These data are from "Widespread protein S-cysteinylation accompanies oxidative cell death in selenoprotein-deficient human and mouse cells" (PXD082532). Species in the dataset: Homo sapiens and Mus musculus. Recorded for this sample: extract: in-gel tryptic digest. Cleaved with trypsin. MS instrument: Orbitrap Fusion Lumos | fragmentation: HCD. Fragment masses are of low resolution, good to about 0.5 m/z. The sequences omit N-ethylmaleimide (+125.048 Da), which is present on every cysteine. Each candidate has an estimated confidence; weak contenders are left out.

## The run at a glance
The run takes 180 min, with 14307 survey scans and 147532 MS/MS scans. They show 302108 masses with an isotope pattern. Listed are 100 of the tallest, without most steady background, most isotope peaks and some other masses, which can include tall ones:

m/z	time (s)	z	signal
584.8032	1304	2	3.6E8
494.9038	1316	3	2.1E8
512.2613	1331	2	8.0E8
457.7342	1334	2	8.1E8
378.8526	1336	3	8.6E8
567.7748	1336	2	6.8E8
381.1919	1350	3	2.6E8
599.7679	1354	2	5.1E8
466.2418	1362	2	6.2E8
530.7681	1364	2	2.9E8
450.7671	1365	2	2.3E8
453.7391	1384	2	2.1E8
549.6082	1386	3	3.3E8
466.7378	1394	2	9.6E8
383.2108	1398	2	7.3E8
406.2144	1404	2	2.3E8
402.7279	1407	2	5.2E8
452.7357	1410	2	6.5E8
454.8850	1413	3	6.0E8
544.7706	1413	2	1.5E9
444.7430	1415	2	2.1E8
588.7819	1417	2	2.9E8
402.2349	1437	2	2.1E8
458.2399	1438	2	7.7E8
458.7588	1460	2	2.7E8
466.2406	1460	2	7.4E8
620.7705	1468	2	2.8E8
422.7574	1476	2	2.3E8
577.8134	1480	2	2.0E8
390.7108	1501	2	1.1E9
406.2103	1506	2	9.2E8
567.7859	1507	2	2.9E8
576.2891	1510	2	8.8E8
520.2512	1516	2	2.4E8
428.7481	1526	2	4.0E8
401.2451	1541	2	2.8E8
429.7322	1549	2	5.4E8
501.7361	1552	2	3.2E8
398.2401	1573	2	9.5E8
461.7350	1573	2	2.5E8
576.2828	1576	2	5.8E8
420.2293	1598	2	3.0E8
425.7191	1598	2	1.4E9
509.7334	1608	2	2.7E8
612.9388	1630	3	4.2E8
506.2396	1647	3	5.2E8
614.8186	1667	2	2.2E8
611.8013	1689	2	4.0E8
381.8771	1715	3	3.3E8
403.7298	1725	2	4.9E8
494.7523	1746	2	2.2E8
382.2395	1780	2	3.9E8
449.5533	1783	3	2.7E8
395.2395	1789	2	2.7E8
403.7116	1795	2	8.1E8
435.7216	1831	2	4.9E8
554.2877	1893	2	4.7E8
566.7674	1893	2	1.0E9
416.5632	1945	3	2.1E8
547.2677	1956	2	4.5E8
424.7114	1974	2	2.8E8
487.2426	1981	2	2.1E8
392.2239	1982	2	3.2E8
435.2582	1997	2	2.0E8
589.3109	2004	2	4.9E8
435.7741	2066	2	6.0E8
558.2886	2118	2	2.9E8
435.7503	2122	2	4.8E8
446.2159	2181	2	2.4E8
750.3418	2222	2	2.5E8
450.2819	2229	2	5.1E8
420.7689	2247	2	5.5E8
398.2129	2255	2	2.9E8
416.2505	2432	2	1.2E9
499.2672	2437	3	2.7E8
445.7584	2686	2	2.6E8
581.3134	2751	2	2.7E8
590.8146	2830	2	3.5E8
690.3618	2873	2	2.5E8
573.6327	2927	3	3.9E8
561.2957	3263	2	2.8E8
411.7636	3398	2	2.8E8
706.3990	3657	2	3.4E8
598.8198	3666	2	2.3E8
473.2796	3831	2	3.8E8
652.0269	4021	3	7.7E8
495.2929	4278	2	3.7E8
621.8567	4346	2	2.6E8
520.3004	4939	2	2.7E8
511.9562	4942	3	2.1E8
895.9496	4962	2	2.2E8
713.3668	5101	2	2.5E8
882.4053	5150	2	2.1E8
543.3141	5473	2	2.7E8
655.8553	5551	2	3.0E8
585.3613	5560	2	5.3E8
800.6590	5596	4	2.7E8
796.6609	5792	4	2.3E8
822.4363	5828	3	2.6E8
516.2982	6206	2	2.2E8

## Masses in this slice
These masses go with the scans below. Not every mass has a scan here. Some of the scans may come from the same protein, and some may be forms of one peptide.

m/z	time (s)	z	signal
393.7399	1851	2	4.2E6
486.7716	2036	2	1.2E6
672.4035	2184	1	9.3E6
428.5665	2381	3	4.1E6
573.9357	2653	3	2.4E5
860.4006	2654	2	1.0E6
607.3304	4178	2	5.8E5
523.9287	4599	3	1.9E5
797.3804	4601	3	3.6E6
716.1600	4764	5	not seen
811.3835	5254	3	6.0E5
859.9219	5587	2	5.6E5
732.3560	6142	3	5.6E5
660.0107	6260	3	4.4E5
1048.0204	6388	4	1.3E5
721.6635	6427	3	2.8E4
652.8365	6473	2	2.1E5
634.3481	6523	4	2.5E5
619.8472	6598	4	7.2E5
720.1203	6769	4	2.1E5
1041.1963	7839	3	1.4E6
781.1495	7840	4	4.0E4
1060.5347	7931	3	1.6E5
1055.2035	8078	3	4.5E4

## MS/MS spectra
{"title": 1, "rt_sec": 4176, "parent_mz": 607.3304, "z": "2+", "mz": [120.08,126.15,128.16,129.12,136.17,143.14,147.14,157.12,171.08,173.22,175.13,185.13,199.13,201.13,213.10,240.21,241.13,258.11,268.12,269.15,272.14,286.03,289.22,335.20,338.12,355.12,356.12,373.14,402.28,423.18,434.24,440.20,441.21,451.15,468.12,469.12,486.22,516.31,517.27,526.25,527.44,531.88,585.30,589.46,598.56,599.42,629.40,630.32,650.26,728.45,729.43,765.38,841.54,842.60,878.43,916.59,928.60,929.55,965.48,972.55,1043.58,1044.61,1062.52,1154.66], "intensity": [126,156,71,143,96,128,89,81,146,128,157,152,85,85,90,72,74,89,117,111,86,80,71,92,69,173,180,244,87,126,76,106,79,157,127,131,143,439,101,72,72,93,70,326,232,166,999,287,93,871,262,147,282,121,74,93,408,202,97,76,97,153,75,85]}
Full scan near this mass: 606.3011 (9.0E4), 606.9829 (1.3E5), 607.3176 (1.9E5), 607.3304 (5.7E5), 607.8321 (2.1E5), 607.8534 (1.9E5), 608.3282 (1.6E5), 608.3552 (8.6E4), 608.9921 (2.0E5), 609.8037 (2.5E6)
Match: (ac)-QDSLVINLNR, probability 90%
Peak identities:
  143.14 a1
  157.12 y1-H2O
  171.08 b1
  175.13 y1
  258.11 a2
  268.12 b2-H2O
  272.14 y2-NH3
  286.03 b2
  289.22 y2
  355.12 b3-H2O
  356.12 b3-NH3
  373.14 b3
  402.28 y3
  468.12 b4-H2O
  469.12 b4-NH3
  486.22 b4
  516.31 y4
  517.27 y4 13C
  585.30 b5
  598.56 prec-H2O 2+
  629.40 y5
  630.32 y5 13C
  728.45 y6
  729.43 y6 13C
  841.54 y7
  842.60 y7 13C
  928.60 y8
  929.55 y8 13C
  1043.58 y9

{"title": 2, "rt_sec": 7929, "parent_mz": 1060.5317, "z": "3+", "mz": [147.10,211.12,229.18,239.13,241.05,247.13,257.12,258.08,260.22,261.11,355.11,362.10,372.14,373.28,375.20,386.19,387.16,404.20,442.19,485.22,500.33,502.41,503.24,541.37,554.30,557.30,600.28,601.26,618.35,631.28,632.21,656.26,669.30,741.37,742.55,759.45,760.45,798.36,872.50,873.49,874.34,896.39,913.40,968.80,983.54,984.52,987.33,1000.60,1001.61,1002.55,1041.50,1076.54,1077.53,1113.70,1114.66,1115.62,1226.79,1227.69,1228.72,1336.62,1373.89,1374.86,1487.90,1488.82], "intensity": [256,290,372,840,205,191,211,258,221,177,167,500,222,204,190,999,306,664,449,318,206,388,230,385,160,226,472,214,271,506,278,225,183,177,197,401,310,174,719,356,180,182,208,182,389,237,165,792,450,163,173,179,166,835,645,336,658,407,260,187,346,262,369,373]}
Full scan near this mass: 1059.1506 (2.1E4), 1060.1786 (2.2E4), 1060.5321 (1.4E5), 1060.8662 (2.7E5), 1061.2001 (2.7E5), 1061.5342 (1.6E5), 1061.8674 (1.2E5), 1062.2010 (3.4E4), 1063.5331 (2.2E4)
Match: (ac)-TLM(ox)VDPSQEVQENYNFLLQLQEELLK, probability 45%
Peak identities:
  147.10 y1
  229.18 a2
  257.12 b2
  260.22 y2
  373.28 y3
  386.19 b3-H2O
  387.16 b3-H2O 13C
  404.20 b3
  502.41 y4
  557.30 y9 2+
  600.28 b5-H2O
  601.26 b5-H2O 13C
  618.35 b5
  631.28 y5
  632.21 y5 13C
  741.37 y6-H2O
  759.45 y6
  872.50 y7
  873.49 y7 13C
  913.40 b8-NH3
  983.54 y8-NH3
  984.52 y8-NH3 13C
  1000.60 y8
  1001.61 y8 13C
  1041.50 b9-H2O
  1113.70 y9
  1114.66 y9 13C
  1226.79 y10
  1227.69 y10 13C
  1373.89 y11
  1374.86 y11 13C
  1487.90 y12
  1488.82 y12 13C

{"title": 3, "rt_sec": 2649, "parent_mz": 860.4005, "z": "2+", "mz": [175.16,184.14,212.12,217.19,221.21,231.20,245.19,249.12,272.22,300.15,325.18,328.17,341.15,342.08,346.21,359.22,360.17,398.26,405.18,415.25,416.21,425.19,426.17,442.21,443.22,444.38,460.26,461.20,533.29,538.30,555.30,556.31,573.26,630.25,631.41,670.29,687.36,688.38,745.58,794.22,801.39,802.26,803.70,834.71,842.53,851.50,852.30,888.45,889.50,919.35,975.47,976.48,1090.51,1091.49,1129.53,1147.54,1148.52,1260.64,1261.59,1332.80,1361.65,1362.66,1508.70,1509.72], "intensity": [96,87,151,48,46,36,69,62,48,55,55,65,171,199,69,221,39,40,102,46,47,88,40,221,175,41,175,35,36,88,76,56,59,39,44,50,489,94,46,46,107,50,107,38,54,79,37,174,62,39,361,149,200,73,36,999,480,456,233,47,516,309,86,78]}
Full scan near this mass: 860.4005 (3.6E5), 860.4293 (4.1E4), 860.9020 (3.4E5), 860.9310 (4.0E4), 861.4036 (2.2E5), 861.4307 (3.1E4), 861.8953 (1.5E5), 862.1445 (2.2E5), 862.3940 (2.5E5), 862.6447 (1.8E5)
Match: NPFTLGDSSNPGQTER, probability 99%
Peak identities:
  175.16 y1
  184.14 a2
  212.12 b2
  341.15 b3-H2O
  342.08 b3-NH3
  359.22 b3
  360.17 b3 13C
  405.18 y3
  442.21 b4-H2O
  460.26 b4
  461.20 b4 13C
  533.29 y4
  555.30 b5-H2O
  630.25 b6
  670.29 y6-NH3
  687.36 y6
  688.38 y6 13C
  801.39 y7
  802.26 y7 13C
  803.70 y15 2+
  851.50 prec-H2O 2+
  888.45 y8
  889.50 y8 13C
  919.35 b9
  975.47 y9
  976.48 y9 13C
  1090.51 y10
  1091.49 y10 13C
  1129.53 y11-H2O
  1147.54 y11
  1148.52 y11 13C
  1260.64 y12
  1261.59 y12 13C
  1361.65 y13
  1362.66 y13 13C
  1508.70 y14
  1509.72 y14 13C

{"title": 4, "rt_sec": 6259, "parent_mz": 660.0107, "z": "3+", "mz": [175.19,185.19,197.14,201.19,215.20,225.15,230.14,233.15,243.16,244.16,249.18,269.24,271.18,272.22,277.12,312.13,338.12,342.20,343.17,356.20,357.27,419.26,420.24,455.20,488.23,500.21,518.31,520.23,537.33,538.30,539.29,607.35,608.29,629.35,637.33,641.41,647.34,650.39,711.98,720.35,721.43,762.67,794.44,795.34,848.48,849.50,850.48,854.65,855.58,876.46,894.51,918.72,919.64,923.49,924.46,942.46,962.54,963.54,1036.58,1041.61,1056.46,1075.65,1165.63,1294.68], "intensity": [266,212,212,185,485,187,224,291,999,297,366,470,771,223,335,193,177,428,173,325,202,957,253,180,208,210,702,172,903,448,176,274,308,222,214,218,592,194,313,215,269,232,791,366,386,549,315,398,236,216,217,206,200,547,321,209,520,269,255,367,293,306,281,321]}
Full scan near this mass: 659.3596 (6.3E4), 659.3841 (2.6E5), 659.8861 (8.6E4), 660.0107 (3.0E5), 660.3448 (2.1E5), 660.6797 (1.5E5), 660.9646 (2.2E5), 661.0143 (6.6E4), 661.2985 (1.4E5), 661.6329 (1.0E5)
Match: (ac)-VEALTKEELEFEVPFR, probability 85%
Peak identities:
  175.19 y1
  243.16 a2
  271.18 b2
  342.20 b3
  419.26 y3
  420.24 y3 13C
  455.20 b4
  518.31 y4
  629.35 y5-H2O
  647.34 y5
  711.98 y11 2+
  762.67 y12 2+
  794.44 y6
  795.34 y6 13C
  854.65 y14 2+
  923.49 y7
  924.46 y7 13C
  942.46 b8
  1036.58 y8
  1165.63 y9
  1294.68 y10

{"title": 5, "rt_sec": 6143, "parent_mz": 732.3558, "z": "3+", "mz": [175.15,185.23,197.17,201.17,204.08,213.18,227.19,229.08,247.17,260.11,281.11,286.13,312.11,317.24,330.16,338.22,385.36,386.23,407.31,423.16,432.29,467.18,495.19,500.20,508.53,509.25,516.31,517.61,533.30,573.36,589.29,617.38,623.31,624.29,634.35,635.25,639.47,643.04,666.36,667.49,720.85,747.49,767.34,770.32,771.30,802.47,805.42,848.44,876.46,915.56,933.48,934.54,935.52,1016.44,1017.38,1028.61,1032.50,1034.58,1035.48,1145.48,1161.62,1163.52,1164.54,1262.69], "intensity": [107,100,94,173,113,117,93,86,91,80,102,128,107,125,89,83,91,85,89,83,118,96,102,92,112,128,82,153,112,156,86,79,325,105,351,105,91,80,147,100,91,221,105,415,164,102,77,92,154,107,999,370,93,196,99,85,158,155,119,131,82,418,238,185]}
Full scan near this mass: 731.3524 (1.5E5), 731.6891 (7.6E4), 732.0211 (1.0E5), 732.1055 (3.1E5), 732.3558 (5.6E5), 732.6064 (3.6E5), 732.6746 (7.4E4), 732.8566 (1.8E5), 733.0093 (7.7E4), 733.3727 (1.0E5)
Match: (ac)-HTDVQFYTEVGEITTDLGK, probability 40%
Peak identities:
  204.08 y2
  281.11 b2
  317.24 y3
  432.29 y4
  495.19 b4
  516.31 y5-NH3
  533.30 y5
  617.38 y6-NH3
  623.31 b5
  624.29 b5 13C
  634.35 y6
  635.25 y6 13C
  747.49 y7
  770.32 b6
  771.30 b6 13C
  876.46 y8
  933.48 y9 or b7
  1032.50 y10
  1034.58 b8
  1035.48 b8 13C
  1145.48 b9-H2O
  1161.62 y11
  1163.52 b9
  1164.54 b9 13C
  1262.69 y12 or b10

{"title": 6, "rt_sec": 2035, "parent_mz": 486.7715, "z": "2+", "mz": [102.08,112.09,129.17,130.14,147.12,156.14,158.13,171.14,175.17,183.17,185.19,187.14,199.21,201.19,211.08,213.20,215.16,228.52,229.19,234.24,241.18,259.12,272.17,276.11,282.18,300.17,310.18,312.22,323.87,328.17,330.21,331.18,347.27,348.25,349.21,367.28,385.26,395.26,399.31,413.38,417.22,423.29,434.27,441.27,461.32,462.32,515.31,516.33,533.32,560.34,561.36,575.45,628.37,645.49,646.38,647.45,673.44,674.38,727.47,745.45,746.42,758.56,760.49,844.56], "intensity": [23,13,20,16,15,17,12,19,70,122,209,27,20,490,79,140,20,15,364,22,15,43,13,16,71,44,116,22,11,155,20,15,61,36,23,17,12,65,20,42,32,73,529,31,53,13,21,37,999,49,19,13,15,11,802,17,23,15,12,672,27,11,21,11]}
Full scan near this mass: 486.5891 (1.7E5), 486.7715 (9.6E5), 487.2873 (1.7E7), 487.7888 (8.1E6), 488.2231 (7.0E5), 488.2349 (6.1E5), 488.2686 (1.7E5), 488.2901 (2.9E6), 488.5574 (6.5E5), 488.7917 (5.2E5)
Match: (+26)-EGSLVINSK, probability 40%
Peak identities:
  185.19 a2
  213.20 b2
  234.24 y2
  282.18 b3-H2O
  300.17 b3
  328.17 y6-H2O 2+
  330.21 y3-H2O
  348.25 y3
  395.26 b4-H2O
  413.38 b4
  461.32 y4
  462.32 y4 13C
  560.34 y5
  561.36 y5 13C
  673.44 y6
  760.49 y7

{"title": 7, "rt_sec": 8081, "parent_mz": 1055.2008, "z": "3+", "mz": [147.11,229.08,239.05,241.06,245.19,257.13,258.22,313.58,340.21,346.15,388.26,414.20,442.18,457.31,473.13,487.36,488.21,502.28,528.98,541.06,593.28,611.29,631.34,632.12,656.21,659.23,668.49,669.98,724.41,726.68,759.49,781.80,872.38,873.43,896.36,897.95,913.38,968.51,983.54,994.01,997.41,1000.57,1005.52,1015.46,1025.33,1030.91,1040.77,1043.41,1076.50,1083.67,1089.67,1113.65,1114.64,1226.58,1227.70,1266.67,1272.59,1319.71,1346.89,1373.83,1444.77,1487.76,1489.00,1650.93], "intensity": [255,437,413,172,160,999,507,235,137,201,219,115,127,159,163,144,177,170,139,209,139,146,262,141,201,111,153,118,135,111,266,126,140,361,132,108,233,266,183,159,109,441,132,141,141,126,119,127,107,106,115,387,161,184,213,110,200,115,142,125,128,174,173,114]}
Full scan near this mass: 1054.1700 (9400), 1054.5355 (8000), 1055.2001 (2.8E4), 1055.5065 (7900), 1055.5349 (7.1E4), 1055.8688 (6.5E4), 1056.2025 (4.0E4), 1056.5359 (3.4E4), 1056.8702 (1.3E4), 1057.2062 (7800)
Match: (ac)-TLMVDPSQEVQENYNFLLQLQEELLK, probability 85%
Peak identities:
  147.11 y1
  229.08 a2
  239.05 b2-H2O
  257.13 b2
  388.26 b3
  487.36 b4
  502.28 y4
  631.34 y5
  759.49 y6
  872.38 y7
  896.36 b15 2+ or b8-H2O
  983.54 y8-NH3
  1000.57 y8
  1015.46 a9
  1043.41 b9
  1113.65 y9
  1114.64 y9 13C
  1226.58 y10
  1373.83 y11
  1487.76 y12
  1650.93 y13

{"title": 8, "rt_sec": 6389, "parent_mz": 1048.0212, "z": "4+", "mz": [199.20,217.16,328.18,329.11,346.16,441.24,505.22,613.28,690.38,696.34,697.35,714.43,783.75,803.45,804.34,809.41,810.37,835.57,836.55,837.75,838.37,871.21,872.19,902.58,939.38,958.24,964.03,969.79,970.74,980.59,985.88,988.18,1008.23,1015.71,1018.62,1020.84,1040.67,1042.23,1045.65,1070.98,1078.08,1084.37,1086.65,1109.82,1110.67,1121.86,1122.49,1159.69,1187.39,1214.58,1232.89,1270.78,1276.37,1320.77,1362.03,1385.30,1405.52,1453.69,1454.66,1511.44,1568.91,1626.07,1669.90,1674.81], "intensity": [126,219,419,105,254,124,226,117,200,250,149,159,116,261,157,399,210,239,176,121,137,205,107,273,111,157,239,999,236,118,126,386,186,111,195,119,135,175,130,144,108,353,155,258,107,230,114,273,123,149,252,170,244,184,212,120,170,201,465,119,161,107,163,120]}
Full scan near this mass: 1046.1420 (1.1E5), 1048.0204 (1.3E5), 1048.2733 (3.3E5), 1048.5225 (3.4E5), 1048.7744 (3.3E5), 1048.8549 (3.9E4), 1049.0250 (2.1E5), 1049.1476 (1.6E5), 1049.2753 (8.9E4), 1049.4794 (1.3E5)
Match: (pyro)-QVASPFTLIIDDPSGNSFVENPHAPQKDDALVITHYNR, probability 99%
Peak identities:
  613.28 b6
  690.38 y5
  696.34 b7-H2O
  697.35 b7-H2O 13C
  714.43 b7
  803.45 y6
  804.34 y6 13C
  809.41 b8-H2O
  810.37 b8-H2O 13C
  835.57 y14 2+
  871.21 y15 2+
  902.58 y7
  969.79 y26 3+
  988.18 y17 2+
  1008.23 y27 3+
  1015.71 y8
  1042.23 b20-H2O 2+
  1086.65 y9
  1109.82 y19 2+
  1121.86 y30 3+
  1232.89 y21 2+
  1276.37 y22 2+
  1362.03 y24 2+
  1405.52 y25 2+
  1453.69 y26 2+
  1511.44 y27 2+
  1568.91 y28 2+
  1669.90 y14

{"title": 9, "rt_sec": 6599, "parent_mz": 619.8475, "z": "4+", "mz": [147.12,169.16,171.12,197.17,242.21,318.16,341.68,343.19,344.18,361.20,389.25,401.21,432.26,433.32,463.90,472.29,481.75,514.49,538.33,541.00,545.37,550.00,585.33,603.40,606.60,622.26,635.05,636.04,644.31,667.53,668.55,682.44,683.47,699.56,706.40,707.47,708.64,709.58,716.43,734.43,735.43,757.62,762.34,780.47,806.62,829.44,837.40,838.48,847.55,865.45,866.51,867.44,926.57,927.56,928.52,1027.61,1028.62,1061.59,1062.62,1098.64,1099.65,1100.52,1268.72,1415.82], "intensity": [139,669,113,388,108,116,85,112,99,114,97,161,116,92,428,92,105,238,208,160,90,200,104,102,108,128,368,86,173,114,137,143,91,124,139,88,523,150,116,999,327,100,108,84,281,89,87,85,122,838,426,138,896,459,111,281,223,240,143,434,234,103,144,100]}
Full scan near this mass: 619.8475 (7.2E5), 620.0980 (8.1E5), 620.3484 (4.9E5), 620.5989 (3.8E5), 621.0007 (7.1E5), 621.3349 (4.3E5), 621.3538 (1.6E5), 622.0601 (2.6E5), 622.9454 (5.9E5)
Match: KYETVIMPVFGIATPFHIATIK, probability 99%
Peak identities:
  147.12 y1
  242.21 y2-H2O
  361.20 y3
  432.26 y4
  463.90 y8 2+
  481.75 b8 2+
  514.49 y9 2+
  538.33 y15 3+
  545.37 y5
  550.00 y10 2+
  603.40 b5-H2O
  606.60 y11 2+
  635.05 y12 2+
  682.44 y6
  699.56 y13-H2O 2+
  706.40 a6 or b19 3+
  708.64 y13 2+
  716.43 b6-H2O or b13-H2O 2+
  734.43 b6
  735.43 b6 13C
  806.62 y15 2+
  829.44 y7
  847.55 b7-H2O
  865.45 b7
  866.51 b7 13C
  926.57 y8
  927.56 y8 13C
  1027.61 y9
  1061.59 b9
  1062.62 b9 13C
  1098.64 y10
  1099.65 y10 13C
  1268.72 y12
  1415.82 y13

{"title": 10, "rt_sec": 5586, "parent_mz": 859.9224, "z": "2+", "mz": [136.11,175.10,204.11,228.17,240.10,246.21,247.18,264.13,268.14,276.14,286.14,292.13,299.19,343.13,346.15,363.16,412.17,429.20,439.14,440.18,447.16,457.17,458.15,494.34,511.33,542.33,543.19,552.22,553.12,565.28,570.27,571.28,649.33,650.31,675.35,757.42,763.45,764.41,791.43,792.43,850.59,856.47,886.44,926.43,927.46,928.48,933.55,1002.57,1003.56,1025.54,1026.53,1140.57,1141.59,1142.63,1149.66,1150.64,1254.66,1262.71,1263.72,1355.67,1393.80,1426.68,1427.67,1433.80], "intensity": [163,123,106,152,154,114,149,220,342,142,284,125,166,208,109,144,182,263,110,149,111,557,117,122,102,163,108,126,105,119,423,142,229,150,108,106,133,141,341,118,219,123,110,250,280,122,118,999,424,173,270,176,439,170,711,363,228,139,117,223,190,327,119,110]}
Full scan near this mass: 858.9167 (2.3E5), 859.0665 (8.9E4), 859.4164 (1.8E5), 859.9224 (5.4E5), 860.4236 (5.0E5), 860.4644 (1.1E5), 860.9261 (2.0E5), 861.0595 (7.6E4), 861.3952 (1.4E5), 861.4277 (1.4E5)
Match: (ac)-NEGNIFPNPEATFVK, probability 70%
Peak identities:
  228.17 y2-H2O
  246.21 y2
  268.14 b2-H2O
  286.14 b2
  343.13 b3
  429.20 a4
  439.14 b4-H2O
  440.18 b4-NH3
  457.17 b4
  458.15 b4 13C
  494.34 y4
  542.33 a5
  552.22 b5-H2O
  565.28 y5
  570.27 b5
  571.28 b5 13C
  791.43 y7
  792.43 y7 13C
  1002.57 y9
  1003.56 y9 13C
  1025.54 b9
  1149.66 y10
  1150.64 y10 13C
  1262.71 y11
  1263.72 y11 13C
  1433.80 y13

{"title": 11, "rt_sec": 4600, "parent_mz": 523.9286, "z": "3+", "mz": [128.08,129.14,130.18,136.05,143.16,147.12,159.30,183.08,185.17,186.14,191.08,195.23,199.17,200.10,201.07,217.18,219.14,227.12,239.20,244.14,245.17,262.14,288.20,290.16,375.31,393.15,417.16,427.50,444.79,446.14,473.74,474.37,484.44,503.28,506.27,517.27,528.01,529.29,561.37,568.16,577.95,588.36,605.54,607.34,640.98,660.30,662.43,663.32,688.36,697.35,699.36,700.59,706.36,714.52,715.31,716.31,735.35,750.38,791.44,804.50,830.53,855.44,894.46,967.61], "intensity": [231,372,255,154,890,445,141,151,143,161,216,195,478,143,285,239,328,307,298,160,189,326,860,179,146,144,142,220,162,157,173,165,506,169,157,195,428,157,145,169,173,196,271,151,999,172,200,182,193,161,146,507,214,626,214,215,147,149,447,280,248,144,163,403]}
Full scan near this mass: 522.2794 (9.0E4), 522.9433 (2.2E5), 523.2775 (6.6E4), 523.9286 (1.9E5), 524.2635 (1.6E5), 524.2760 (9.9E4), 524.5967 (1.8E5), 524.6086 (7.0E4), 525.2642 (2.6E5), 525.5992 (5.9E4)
Match: AAFAELHNCIIDK, probability 99%
Peak identities:
  129.14 y1-H2O
  143.16 b2
  147.12 y1
  262.14 y2
  290.16 b3
  375.31 y3
  484.44 y7 2+
  605.54 y9 2+
  640.98 y10 2+
  699.36 y5-NH3
  714.52 y11 2+
  716.31 y5
  830.53 y6
  967.61 y7

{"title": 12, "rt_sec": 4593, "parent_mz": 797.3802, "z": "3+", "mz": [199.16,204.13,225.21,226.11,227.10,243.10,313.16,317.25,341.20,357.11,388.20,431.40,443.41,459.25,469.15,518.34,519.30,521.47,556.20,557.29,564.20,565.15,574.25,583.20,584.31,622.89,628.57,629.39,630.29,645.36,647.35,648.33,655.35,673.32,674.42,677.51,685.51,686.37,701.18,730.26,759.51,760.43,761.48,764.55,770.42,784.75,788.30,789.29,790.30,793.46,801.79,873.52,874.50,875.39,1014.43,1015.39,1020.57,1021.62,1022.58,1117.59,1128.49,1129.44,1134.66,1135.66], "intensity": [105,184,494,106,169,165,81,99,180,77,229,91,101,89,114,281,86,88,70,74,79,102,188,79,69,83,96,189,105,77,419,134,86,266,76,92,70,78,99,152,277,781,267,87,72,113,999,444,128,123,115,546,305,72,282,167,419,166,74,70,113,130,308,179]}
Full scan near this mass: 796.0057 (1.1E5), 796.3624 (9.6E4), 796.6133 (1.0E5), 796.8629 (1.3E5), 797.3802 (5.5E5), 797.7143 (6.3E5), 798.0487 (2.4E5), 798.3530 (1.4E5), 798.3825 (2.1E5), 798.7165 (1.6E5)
Match: SHYADVDPENQNFLLESNLGK, probability 99%
Peak identities:
  204.13 y2
  225.21 b2
  317.25 y3
  388.20 b3
  431.40 y4
  443.41 b8 2+
  459.25 b4
  518.34 y5
  519.30 y5 13C
  574.25 b5
  622.89 y11-H2O 2+
  645.36 a6
  647.35 y6
  648.33 y6 13C
  655.35 b6-H2O
  673.32 b6
  674.42 b6 13C
  759.51 b13 2+
  760.43 y7
  761.48 y7 13C
  770.42 b7-H2O
  788.30 b7
  789.29 b7 13C
  801.79 y14 2+
  873.52 y8
  874.50 y8 13C
  1014.43 b9
  1015.39 b9 13C
  1020.57 y9
  1021.62 y9 13C
  1117.59 y10-NH3
  1128.49 b10
  1134.66 y10
  1135.66 y10 13C

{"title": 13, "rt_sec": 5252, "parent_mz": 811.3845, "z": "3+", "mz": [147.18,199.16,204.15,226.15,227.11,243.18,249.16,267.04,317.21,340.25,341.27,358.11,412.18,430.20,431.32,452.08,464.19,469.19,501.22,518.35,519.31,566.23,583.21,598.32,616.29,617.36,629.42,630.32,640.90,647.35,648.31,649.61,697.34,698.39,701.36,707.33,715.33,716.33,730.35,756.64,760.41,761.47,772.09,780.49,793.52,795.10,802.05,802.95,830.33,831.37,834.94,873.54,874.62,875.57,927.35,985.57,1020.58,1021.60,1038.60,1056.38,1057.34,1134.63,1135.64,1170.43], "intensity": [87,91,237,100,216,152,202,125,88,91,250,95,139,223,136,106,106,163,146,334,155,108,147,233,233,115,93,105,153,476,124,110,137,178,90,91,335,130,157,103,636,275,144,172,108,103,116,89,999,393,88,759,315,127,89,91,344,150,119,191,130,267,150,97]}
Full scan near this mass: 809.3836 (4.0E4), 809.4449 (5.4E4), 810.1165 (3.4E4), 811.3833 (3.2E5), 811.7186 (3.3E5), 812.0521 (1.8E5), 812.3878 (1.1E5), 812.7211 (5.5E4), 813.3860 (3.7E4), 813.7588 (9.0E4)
Compared with scan 12, this peptide measures about 42.01 Da heavier. Shared peaks include scan 12's y4, y5, y6, y7, y8, y9, y10 and y14 2+. Moved by the same mass: scan 12's b2 to 267.04, b3 to 430.20, b4 to 501.22, b5 to 616.29, b6 to 715.33.
Match: (ac)-SHYADVDPENQNFLLESNLGK, probability 85%
Peak identities:
  147.18 y1
  204.15 y2
  249.16 b2-H2O
  267.04 b2
  317.21 y3
  358.11 b6 2+
  412.18 b3-H2O
  430.20 b3
  431.32 y4
  464.19 b8 2+
  501.22 b4
  518.35 y5
  519.31 y5 13C
  616.29 b5
  617.36 b5 13C
  630.32 y6-NH3
  640.90 b11-H2O 2+
  647.35 y6
  648.31 y6 13C
  697.34 b6-H2O
  715.33 b6
  716.33 b6 13C
  760.41 y7
  761.47 y7 13C
  780.49 b13 2+
  802.05 y14 2+
  830.33 b7
  831.37 b7 13C
  873.54 y8
  874.62 y8 13C
  927.35 b8
  1020.58 y9
  1021.60 y9 13C
  1056.38 b9
  1057.34 b9 13C
  1134.63 y10
  1135.64 y10 13C
  1170.43 b10

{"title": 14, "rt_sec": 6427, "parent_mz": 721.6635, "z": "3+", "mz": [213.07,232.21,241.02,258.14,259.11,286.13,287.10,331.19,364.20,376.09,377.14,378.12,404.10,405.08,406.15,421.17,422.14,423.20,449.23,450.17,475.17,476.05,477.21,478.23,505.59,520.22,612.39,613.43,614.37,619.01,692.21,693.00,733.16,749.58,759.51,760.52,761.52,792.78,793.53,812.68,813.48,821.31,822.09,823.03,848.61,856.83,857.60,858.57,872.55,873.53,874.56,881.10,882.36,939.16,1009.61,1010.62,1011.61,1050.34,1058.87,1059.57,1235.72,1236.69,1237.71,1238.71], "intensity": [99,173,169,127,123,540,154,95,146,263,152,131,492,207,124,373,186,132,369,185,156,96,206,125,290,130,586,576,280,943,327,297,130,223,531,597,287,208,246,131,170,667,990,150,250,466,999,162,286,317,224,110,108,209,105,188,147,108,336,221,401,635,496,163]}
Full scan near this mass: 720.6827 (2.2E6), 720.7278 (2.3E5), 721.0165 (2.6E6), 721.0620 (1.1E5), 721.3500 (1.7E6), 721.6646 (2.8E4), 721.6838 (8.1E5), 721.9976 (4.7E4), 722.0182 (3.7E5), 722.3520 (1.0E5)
Match: no confident match

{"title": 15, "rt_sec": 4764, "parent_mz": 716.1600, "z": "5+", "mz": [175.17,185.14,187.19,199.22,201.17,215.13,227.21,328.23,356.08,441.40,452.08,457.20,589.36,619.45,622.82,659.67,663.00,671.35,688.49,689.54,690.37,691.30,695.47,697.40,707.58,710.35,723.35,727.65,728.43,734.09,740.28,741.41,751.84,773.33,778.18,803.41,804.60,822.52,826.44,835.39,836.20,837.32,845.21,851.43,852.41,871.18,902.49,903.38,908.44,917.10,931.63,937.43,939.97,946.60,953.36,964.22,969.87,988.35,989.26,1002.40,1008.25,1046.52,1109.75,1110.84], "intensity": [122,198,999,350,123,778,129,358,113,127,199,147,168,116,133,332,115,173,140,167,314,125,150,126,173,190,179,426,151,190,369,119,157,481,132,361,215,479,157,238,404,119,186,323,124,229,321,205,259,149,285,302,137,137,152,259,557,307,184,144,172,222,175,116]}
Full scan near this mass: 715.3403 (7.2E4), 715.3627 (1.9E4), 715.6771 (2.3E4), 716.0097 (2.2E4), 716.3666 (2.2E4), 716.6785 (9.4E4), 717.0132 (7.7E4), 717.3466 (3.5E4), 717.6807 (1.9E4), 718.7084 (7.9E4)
Against scan 8, the neutral mass is about 612.29 Da lighter. Shared peaks include scan 8's y5, y6, y7, y15 2+, y17 2+, y19 2+ and y26 3+.
Match: TLIIDDPSGNSFVENPHAPQKDDALVITHYNR, probability 99%
Peak identities:
  175.17 y1
  187.19 a2
  215.13 b2
  328.23 b3
  441.40 b4
  589.36 y4
  671.35 b6
  690.37 y5
  691.30 y5 13C
  740.28 y19 3+
  773.33 y20 3+
  803.41 y6
  804.60 y6 13C
  822.52 y21 3+
  851.43 y22 3+
  871.18 y15 2+
  902.49 y7
  903.38 y7 13C
  908.44 y24 3+
  937.43 y25 3+
  939.97 y16 2+
  969.87 y26 3+
  988.35 y17 2+
  1109.75 y19 2+

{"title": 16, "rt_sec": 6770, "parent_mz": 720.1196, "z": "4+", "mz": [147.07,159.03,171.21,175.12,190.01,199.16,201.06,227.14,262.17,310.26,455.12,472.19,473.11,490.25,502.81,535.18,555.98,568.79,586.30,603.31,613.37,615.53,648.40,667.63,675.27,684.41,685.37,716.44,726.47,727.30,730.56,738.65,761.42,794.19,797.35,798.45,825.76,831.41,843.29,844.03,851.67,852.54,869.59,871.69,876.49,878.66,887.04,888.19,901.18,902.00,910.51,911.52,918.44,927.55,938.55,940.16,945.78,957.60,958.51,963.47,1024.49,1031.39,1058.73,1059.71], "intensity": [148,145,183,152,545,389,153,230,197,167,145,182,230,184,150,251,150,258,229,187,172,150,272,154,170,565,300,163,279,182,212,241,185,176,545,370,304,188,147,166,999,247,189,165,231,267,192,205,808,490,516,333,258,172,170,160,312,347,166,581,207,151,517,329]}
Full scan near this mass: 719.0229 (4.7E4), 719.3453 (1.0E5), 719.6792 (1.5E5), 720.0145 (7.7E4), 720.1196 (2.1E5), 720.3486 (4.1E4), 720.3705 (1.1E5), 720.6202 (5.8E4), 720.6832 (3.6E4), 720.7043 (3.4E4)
Match: not identified

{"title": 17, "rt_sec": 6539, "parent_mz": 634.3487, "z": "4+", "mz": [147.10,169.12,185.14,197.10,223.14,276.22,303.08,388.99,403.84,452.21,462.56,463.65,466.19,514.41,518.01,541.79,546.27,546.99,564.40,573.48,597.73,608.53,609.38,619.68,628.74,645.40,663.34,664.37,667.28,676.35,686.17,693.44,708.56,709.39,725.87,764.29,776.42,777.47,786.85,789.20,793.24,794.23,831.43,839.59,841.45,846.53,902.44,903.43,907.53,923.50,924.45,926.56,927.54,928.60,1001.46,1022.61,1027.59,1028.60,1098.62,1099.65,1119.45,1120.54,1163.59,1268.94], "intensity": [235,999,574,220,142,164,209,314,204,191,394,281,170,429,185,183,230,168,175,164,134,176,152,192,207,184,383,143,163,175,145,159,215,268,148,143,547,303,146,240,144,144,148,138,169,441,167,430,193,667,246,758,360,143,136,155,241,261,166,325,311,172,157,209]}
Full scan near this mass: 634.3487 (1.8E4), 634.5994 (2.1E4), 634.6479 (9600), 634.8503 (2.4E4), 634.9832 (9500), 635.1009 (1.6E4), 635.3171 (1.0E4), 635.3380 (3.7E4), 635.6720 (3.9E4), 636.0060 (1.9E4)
Against scan 9, this peptide measures about 58.00 Da heavier. The peaks in common include that scan's y1, y8, y9, y9 2+, y10 and y13 2+. Moved by the same mass: scan 9's b7 to 923.50, b9 to 1119.45.
Match: (ac)-KYETVIM(ox)PVFGIATPFHIATIK, probability 75%
Peak identities:
  147.10 y1
  388.99 b6 2+
  462.56 b7 2+
  514.41 y9 2+
  546.27 b4-H2O
  564.40 b4
  645.40 b5-H2O
  663.34 b5
  708.56 y13 2+
  776.42 b6
  777.47 b6 13C
  923.50 b7
  924.45 b7 13C
  926.56 y8
  927.54 y8 13C
  1027.59 y9
  1098.62 y10
  1119.45 b9
  1120.54 b9 13C

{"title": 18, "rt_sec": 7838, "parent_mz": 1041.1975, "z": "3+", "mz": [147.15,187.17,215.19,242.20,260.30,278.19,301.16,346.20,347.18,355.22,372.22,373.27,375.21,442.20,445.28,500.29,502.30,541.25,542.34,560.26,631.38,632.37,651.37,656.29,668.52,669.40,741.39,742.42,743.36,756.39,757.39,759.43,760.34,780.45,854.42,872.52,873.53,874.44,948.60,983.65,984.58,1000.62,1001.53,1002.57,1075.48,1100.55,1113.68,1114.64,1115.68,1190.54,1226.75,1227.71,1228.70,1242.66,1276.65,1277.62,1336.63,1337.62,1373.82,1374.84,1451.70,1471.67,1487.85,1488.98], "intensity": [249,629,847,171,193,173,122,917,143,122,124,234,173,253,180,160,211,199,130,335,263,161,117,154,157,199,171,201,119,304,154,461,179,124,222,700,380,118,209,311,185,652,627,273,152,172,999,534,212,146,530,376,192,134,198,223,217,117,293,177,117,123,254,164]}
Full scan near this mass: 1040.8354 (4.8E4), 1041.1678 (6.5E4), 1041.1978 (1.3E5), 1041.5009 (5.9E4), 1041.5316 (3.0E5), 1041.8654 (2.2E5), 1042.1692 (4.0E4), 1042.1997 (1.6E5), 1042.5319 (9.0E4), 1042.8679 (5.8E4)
Compared with scan 7, the neutral mass is about 42.01 Da lighter. The peaks in common include that scan's y5, y6, y7, y8, y9, y10, y11 and y12. Moved by the same mass: scan 7's b2 to 215.19, b3 to 346.20, b4 to 445.28.
Match: TLMVDPSQEVQENYNFLLQLQEELLK, probability 99%
Peak identities:
  147.15 y1
  187.17 a2
  215.19 b2
  242.20 y2-H2O
  260.30 y2
  346.20 b3
  355.22 y3-H2O
  373.27 y3
  445.28 b4
  502.30 y4
  560.26 b5
  631.38 y5
  741.39 y6-H2O
  742.42 y6-NH3
  743.36 y6-NH3 13C
  759.43 y6
  760.34 y6 13C
  854.42 b8-H2O or y7-H2O
  872.52 y7
  873.53 y7 13C
  948.60 b16 2+
  1000.62 y8
  1100.55 b10
  1113.68 y9
  1114.64 y9 13C
  1226.75 y10
  1227.71 y10 13C
  1373.82 y11
  1374.84 y11 13C
  1471.67 b13
  1487.85 y12
  1488.98 y12 13C

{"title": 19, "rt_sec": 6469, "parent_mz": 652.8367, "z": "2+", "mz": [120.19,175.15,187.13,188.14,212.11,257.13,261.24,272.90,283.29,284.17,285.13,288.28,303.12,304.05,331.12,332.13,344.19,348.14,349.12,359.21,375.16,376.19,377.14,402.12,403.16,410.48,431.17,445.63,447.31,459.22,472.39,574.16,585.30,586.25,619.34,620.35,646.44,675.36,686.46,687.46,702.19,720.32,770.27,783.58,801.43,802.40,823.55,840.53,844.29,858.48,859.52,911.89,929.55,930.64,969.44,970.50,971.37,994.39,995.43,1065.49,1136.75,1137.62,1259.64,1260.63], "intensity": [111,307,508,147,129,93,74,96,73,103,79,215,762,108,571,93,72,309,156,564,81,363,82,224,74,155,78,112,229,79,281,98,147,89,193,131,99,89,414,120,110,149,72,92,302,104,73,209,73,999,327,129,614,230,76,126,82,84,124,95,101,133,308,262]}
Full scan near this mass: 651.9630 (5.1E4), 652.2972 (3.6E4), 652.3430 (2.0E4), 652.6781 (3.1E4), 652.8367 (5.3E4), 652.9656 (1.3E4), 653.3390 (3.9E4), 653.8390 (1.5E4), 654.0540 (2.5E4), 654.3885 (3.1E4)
Match: CFAGDTLLAIR, probability 99%
Peak identities:
  120.19 imm(F)
  175.15 y1
  288.28 y2
  344.19 y6 2+
  348.14 a2
  359.21 y3
  376.19 b2
  377.14 b2 13C
  447.31 b3
  472.39 y4
  585.30 y5
  619.34 b5
  686.46 y6
  687.46 y6 13C
  702.19 b6-H2O
  720.32 b6
  801.43 y7
  802.40 y7 13C
  840.53 y8-H2O
  858.48 y8
  859.52 y8 13C
  929.55 y9
  930.64 y9 13C

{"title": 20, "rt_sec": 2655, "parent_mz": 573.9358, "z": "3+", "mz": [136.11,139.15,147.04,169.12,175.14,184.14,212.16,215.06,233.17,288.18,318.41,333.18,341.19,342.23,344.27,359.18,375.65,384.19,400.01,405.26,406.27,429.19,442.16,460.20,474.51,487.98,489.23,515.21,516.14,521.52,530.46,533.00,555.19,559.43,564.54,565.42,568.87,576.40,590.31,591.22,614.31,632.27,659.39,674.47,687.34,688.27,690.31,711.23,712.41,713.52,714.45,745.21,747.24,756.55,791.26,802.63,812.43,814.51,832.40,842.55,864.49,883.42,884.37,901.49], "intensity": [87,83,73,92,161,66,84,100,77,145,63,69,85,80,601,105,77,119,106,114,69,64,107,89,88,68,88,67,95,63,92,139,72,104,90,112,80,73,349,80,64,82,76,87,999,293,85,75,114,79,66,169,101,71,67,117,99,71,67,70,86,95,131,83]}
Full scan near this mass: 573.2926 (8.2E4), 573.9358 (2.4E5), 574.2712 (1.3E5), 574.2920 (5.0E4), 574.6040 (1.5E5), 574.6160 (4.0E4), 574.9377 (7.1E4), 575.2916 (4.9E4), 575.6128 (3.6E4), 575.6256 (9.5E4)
Same neutral mass as scan 3, in a different charge state and at about the same time. Shared peaks include scan 3's b2, b3, b4, y1, y3 and y6.
Match: NPFTLGDSSNPGQTER, probability 99%
Peak identities:
  175.14 y1
  184.14 a2
  212.16 b2
  341.19 b3-H2O
  344.27 y6 2+
  359.18 b3
  405.26 y3
  442.16 b4-H2O
  460.20 b4
  515.21 y4-H2O
  590.31 y5
  591.22 y5 13C
  687.34 y6
  688.27 y6 13C
  832.40 b8

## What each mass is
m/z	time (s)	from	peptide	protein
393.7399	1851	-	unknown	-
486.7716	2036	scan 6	(+26)-EGSLVINSK (only a guess)	SUPT16H, if the peptide is right
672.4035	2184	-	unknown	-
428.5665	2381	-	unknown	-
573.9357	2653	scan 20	NPFTLGDSSNPGQTER	ZPR1
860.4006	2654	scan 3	NPFTLGDSSNPGQTER	ZPR1
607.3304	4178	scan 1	(ac)-QDSLVINLNR	SUPT16H
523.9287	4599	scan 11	AAFAELHNCIIDK	SPATS2L
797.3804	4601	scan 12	SHYADVDPENQNFLLESNLGK	SLC38A2
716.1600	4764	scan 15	TLIIDDPSGNSFVENPHAPQKDDALVITHYNR	ZPR1
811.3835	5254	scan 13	(ac)-SHYADVDPENQNFLLESNLGK	SLC38A2
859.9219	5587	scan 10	(ac)-NEGNIFPNPEATFVK (uncertain)	SUPT16H, if the peptide is right
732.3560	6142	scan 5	(ac)-HTDVQFYTEVGEITTDLGK (only a guess)	SUPT16H, if the peptide is right
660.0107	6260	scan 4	(ac)-VEALTKEELEFEVPFR	SUPT16H
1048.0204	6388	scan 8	(pyro)-QVASPFTLIIDDPSGNSFVENPHAPQKDDALVITHYNR	ZPR1
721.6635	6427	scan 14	unknown	-
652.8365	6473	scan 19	CFAGDTLLAIR	E2F4
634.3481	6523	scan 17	(ac)-KYETVIM(ox)PVFGIATPFHIATIK (uncertain)	SUPT16H, if the peptide is right
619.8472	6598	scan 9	KYETVIMPVFGIATPFHIATIK	SUPT16H
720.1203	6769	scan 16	unknown	-
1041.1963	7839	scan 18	TLMVDPSQEVQENYNFLLQLQEELLK	SUPT16H
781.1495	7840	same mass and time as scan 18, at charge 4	TLMVDPSQEVQENYNFLLQLQEELLK	SUPT16H
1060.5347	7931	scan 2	(ac)-TLM(ox)VDPSQEVQENYNFLLQLQEELLK (only a guess)	SUPT16H, if the peptide is right
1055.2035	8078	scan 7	(ac)-TLMVDPSQEVQENYNFLLQLQEELLK	SUPT16H

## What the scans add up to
- Scans 1, 4, 7, 9 and 18: 4 peptides of FACT complex subunit SPT16 (SUPT16H, Q9Y5B9, Homo sapiens). These scans cover residues 289-314, 534-555, 648-657 and 787-802 of its 1047 residues. Scans 2, 5, 6, 10 and 17 may belong here too.
- Scans 3, 8, 15 and 20: 3 peptides of Zinc finger protein ZPR1 (ZPR1, O75312, Homo sapiens). These scans cover residues 187-224 and 368-383 of its 459 residues.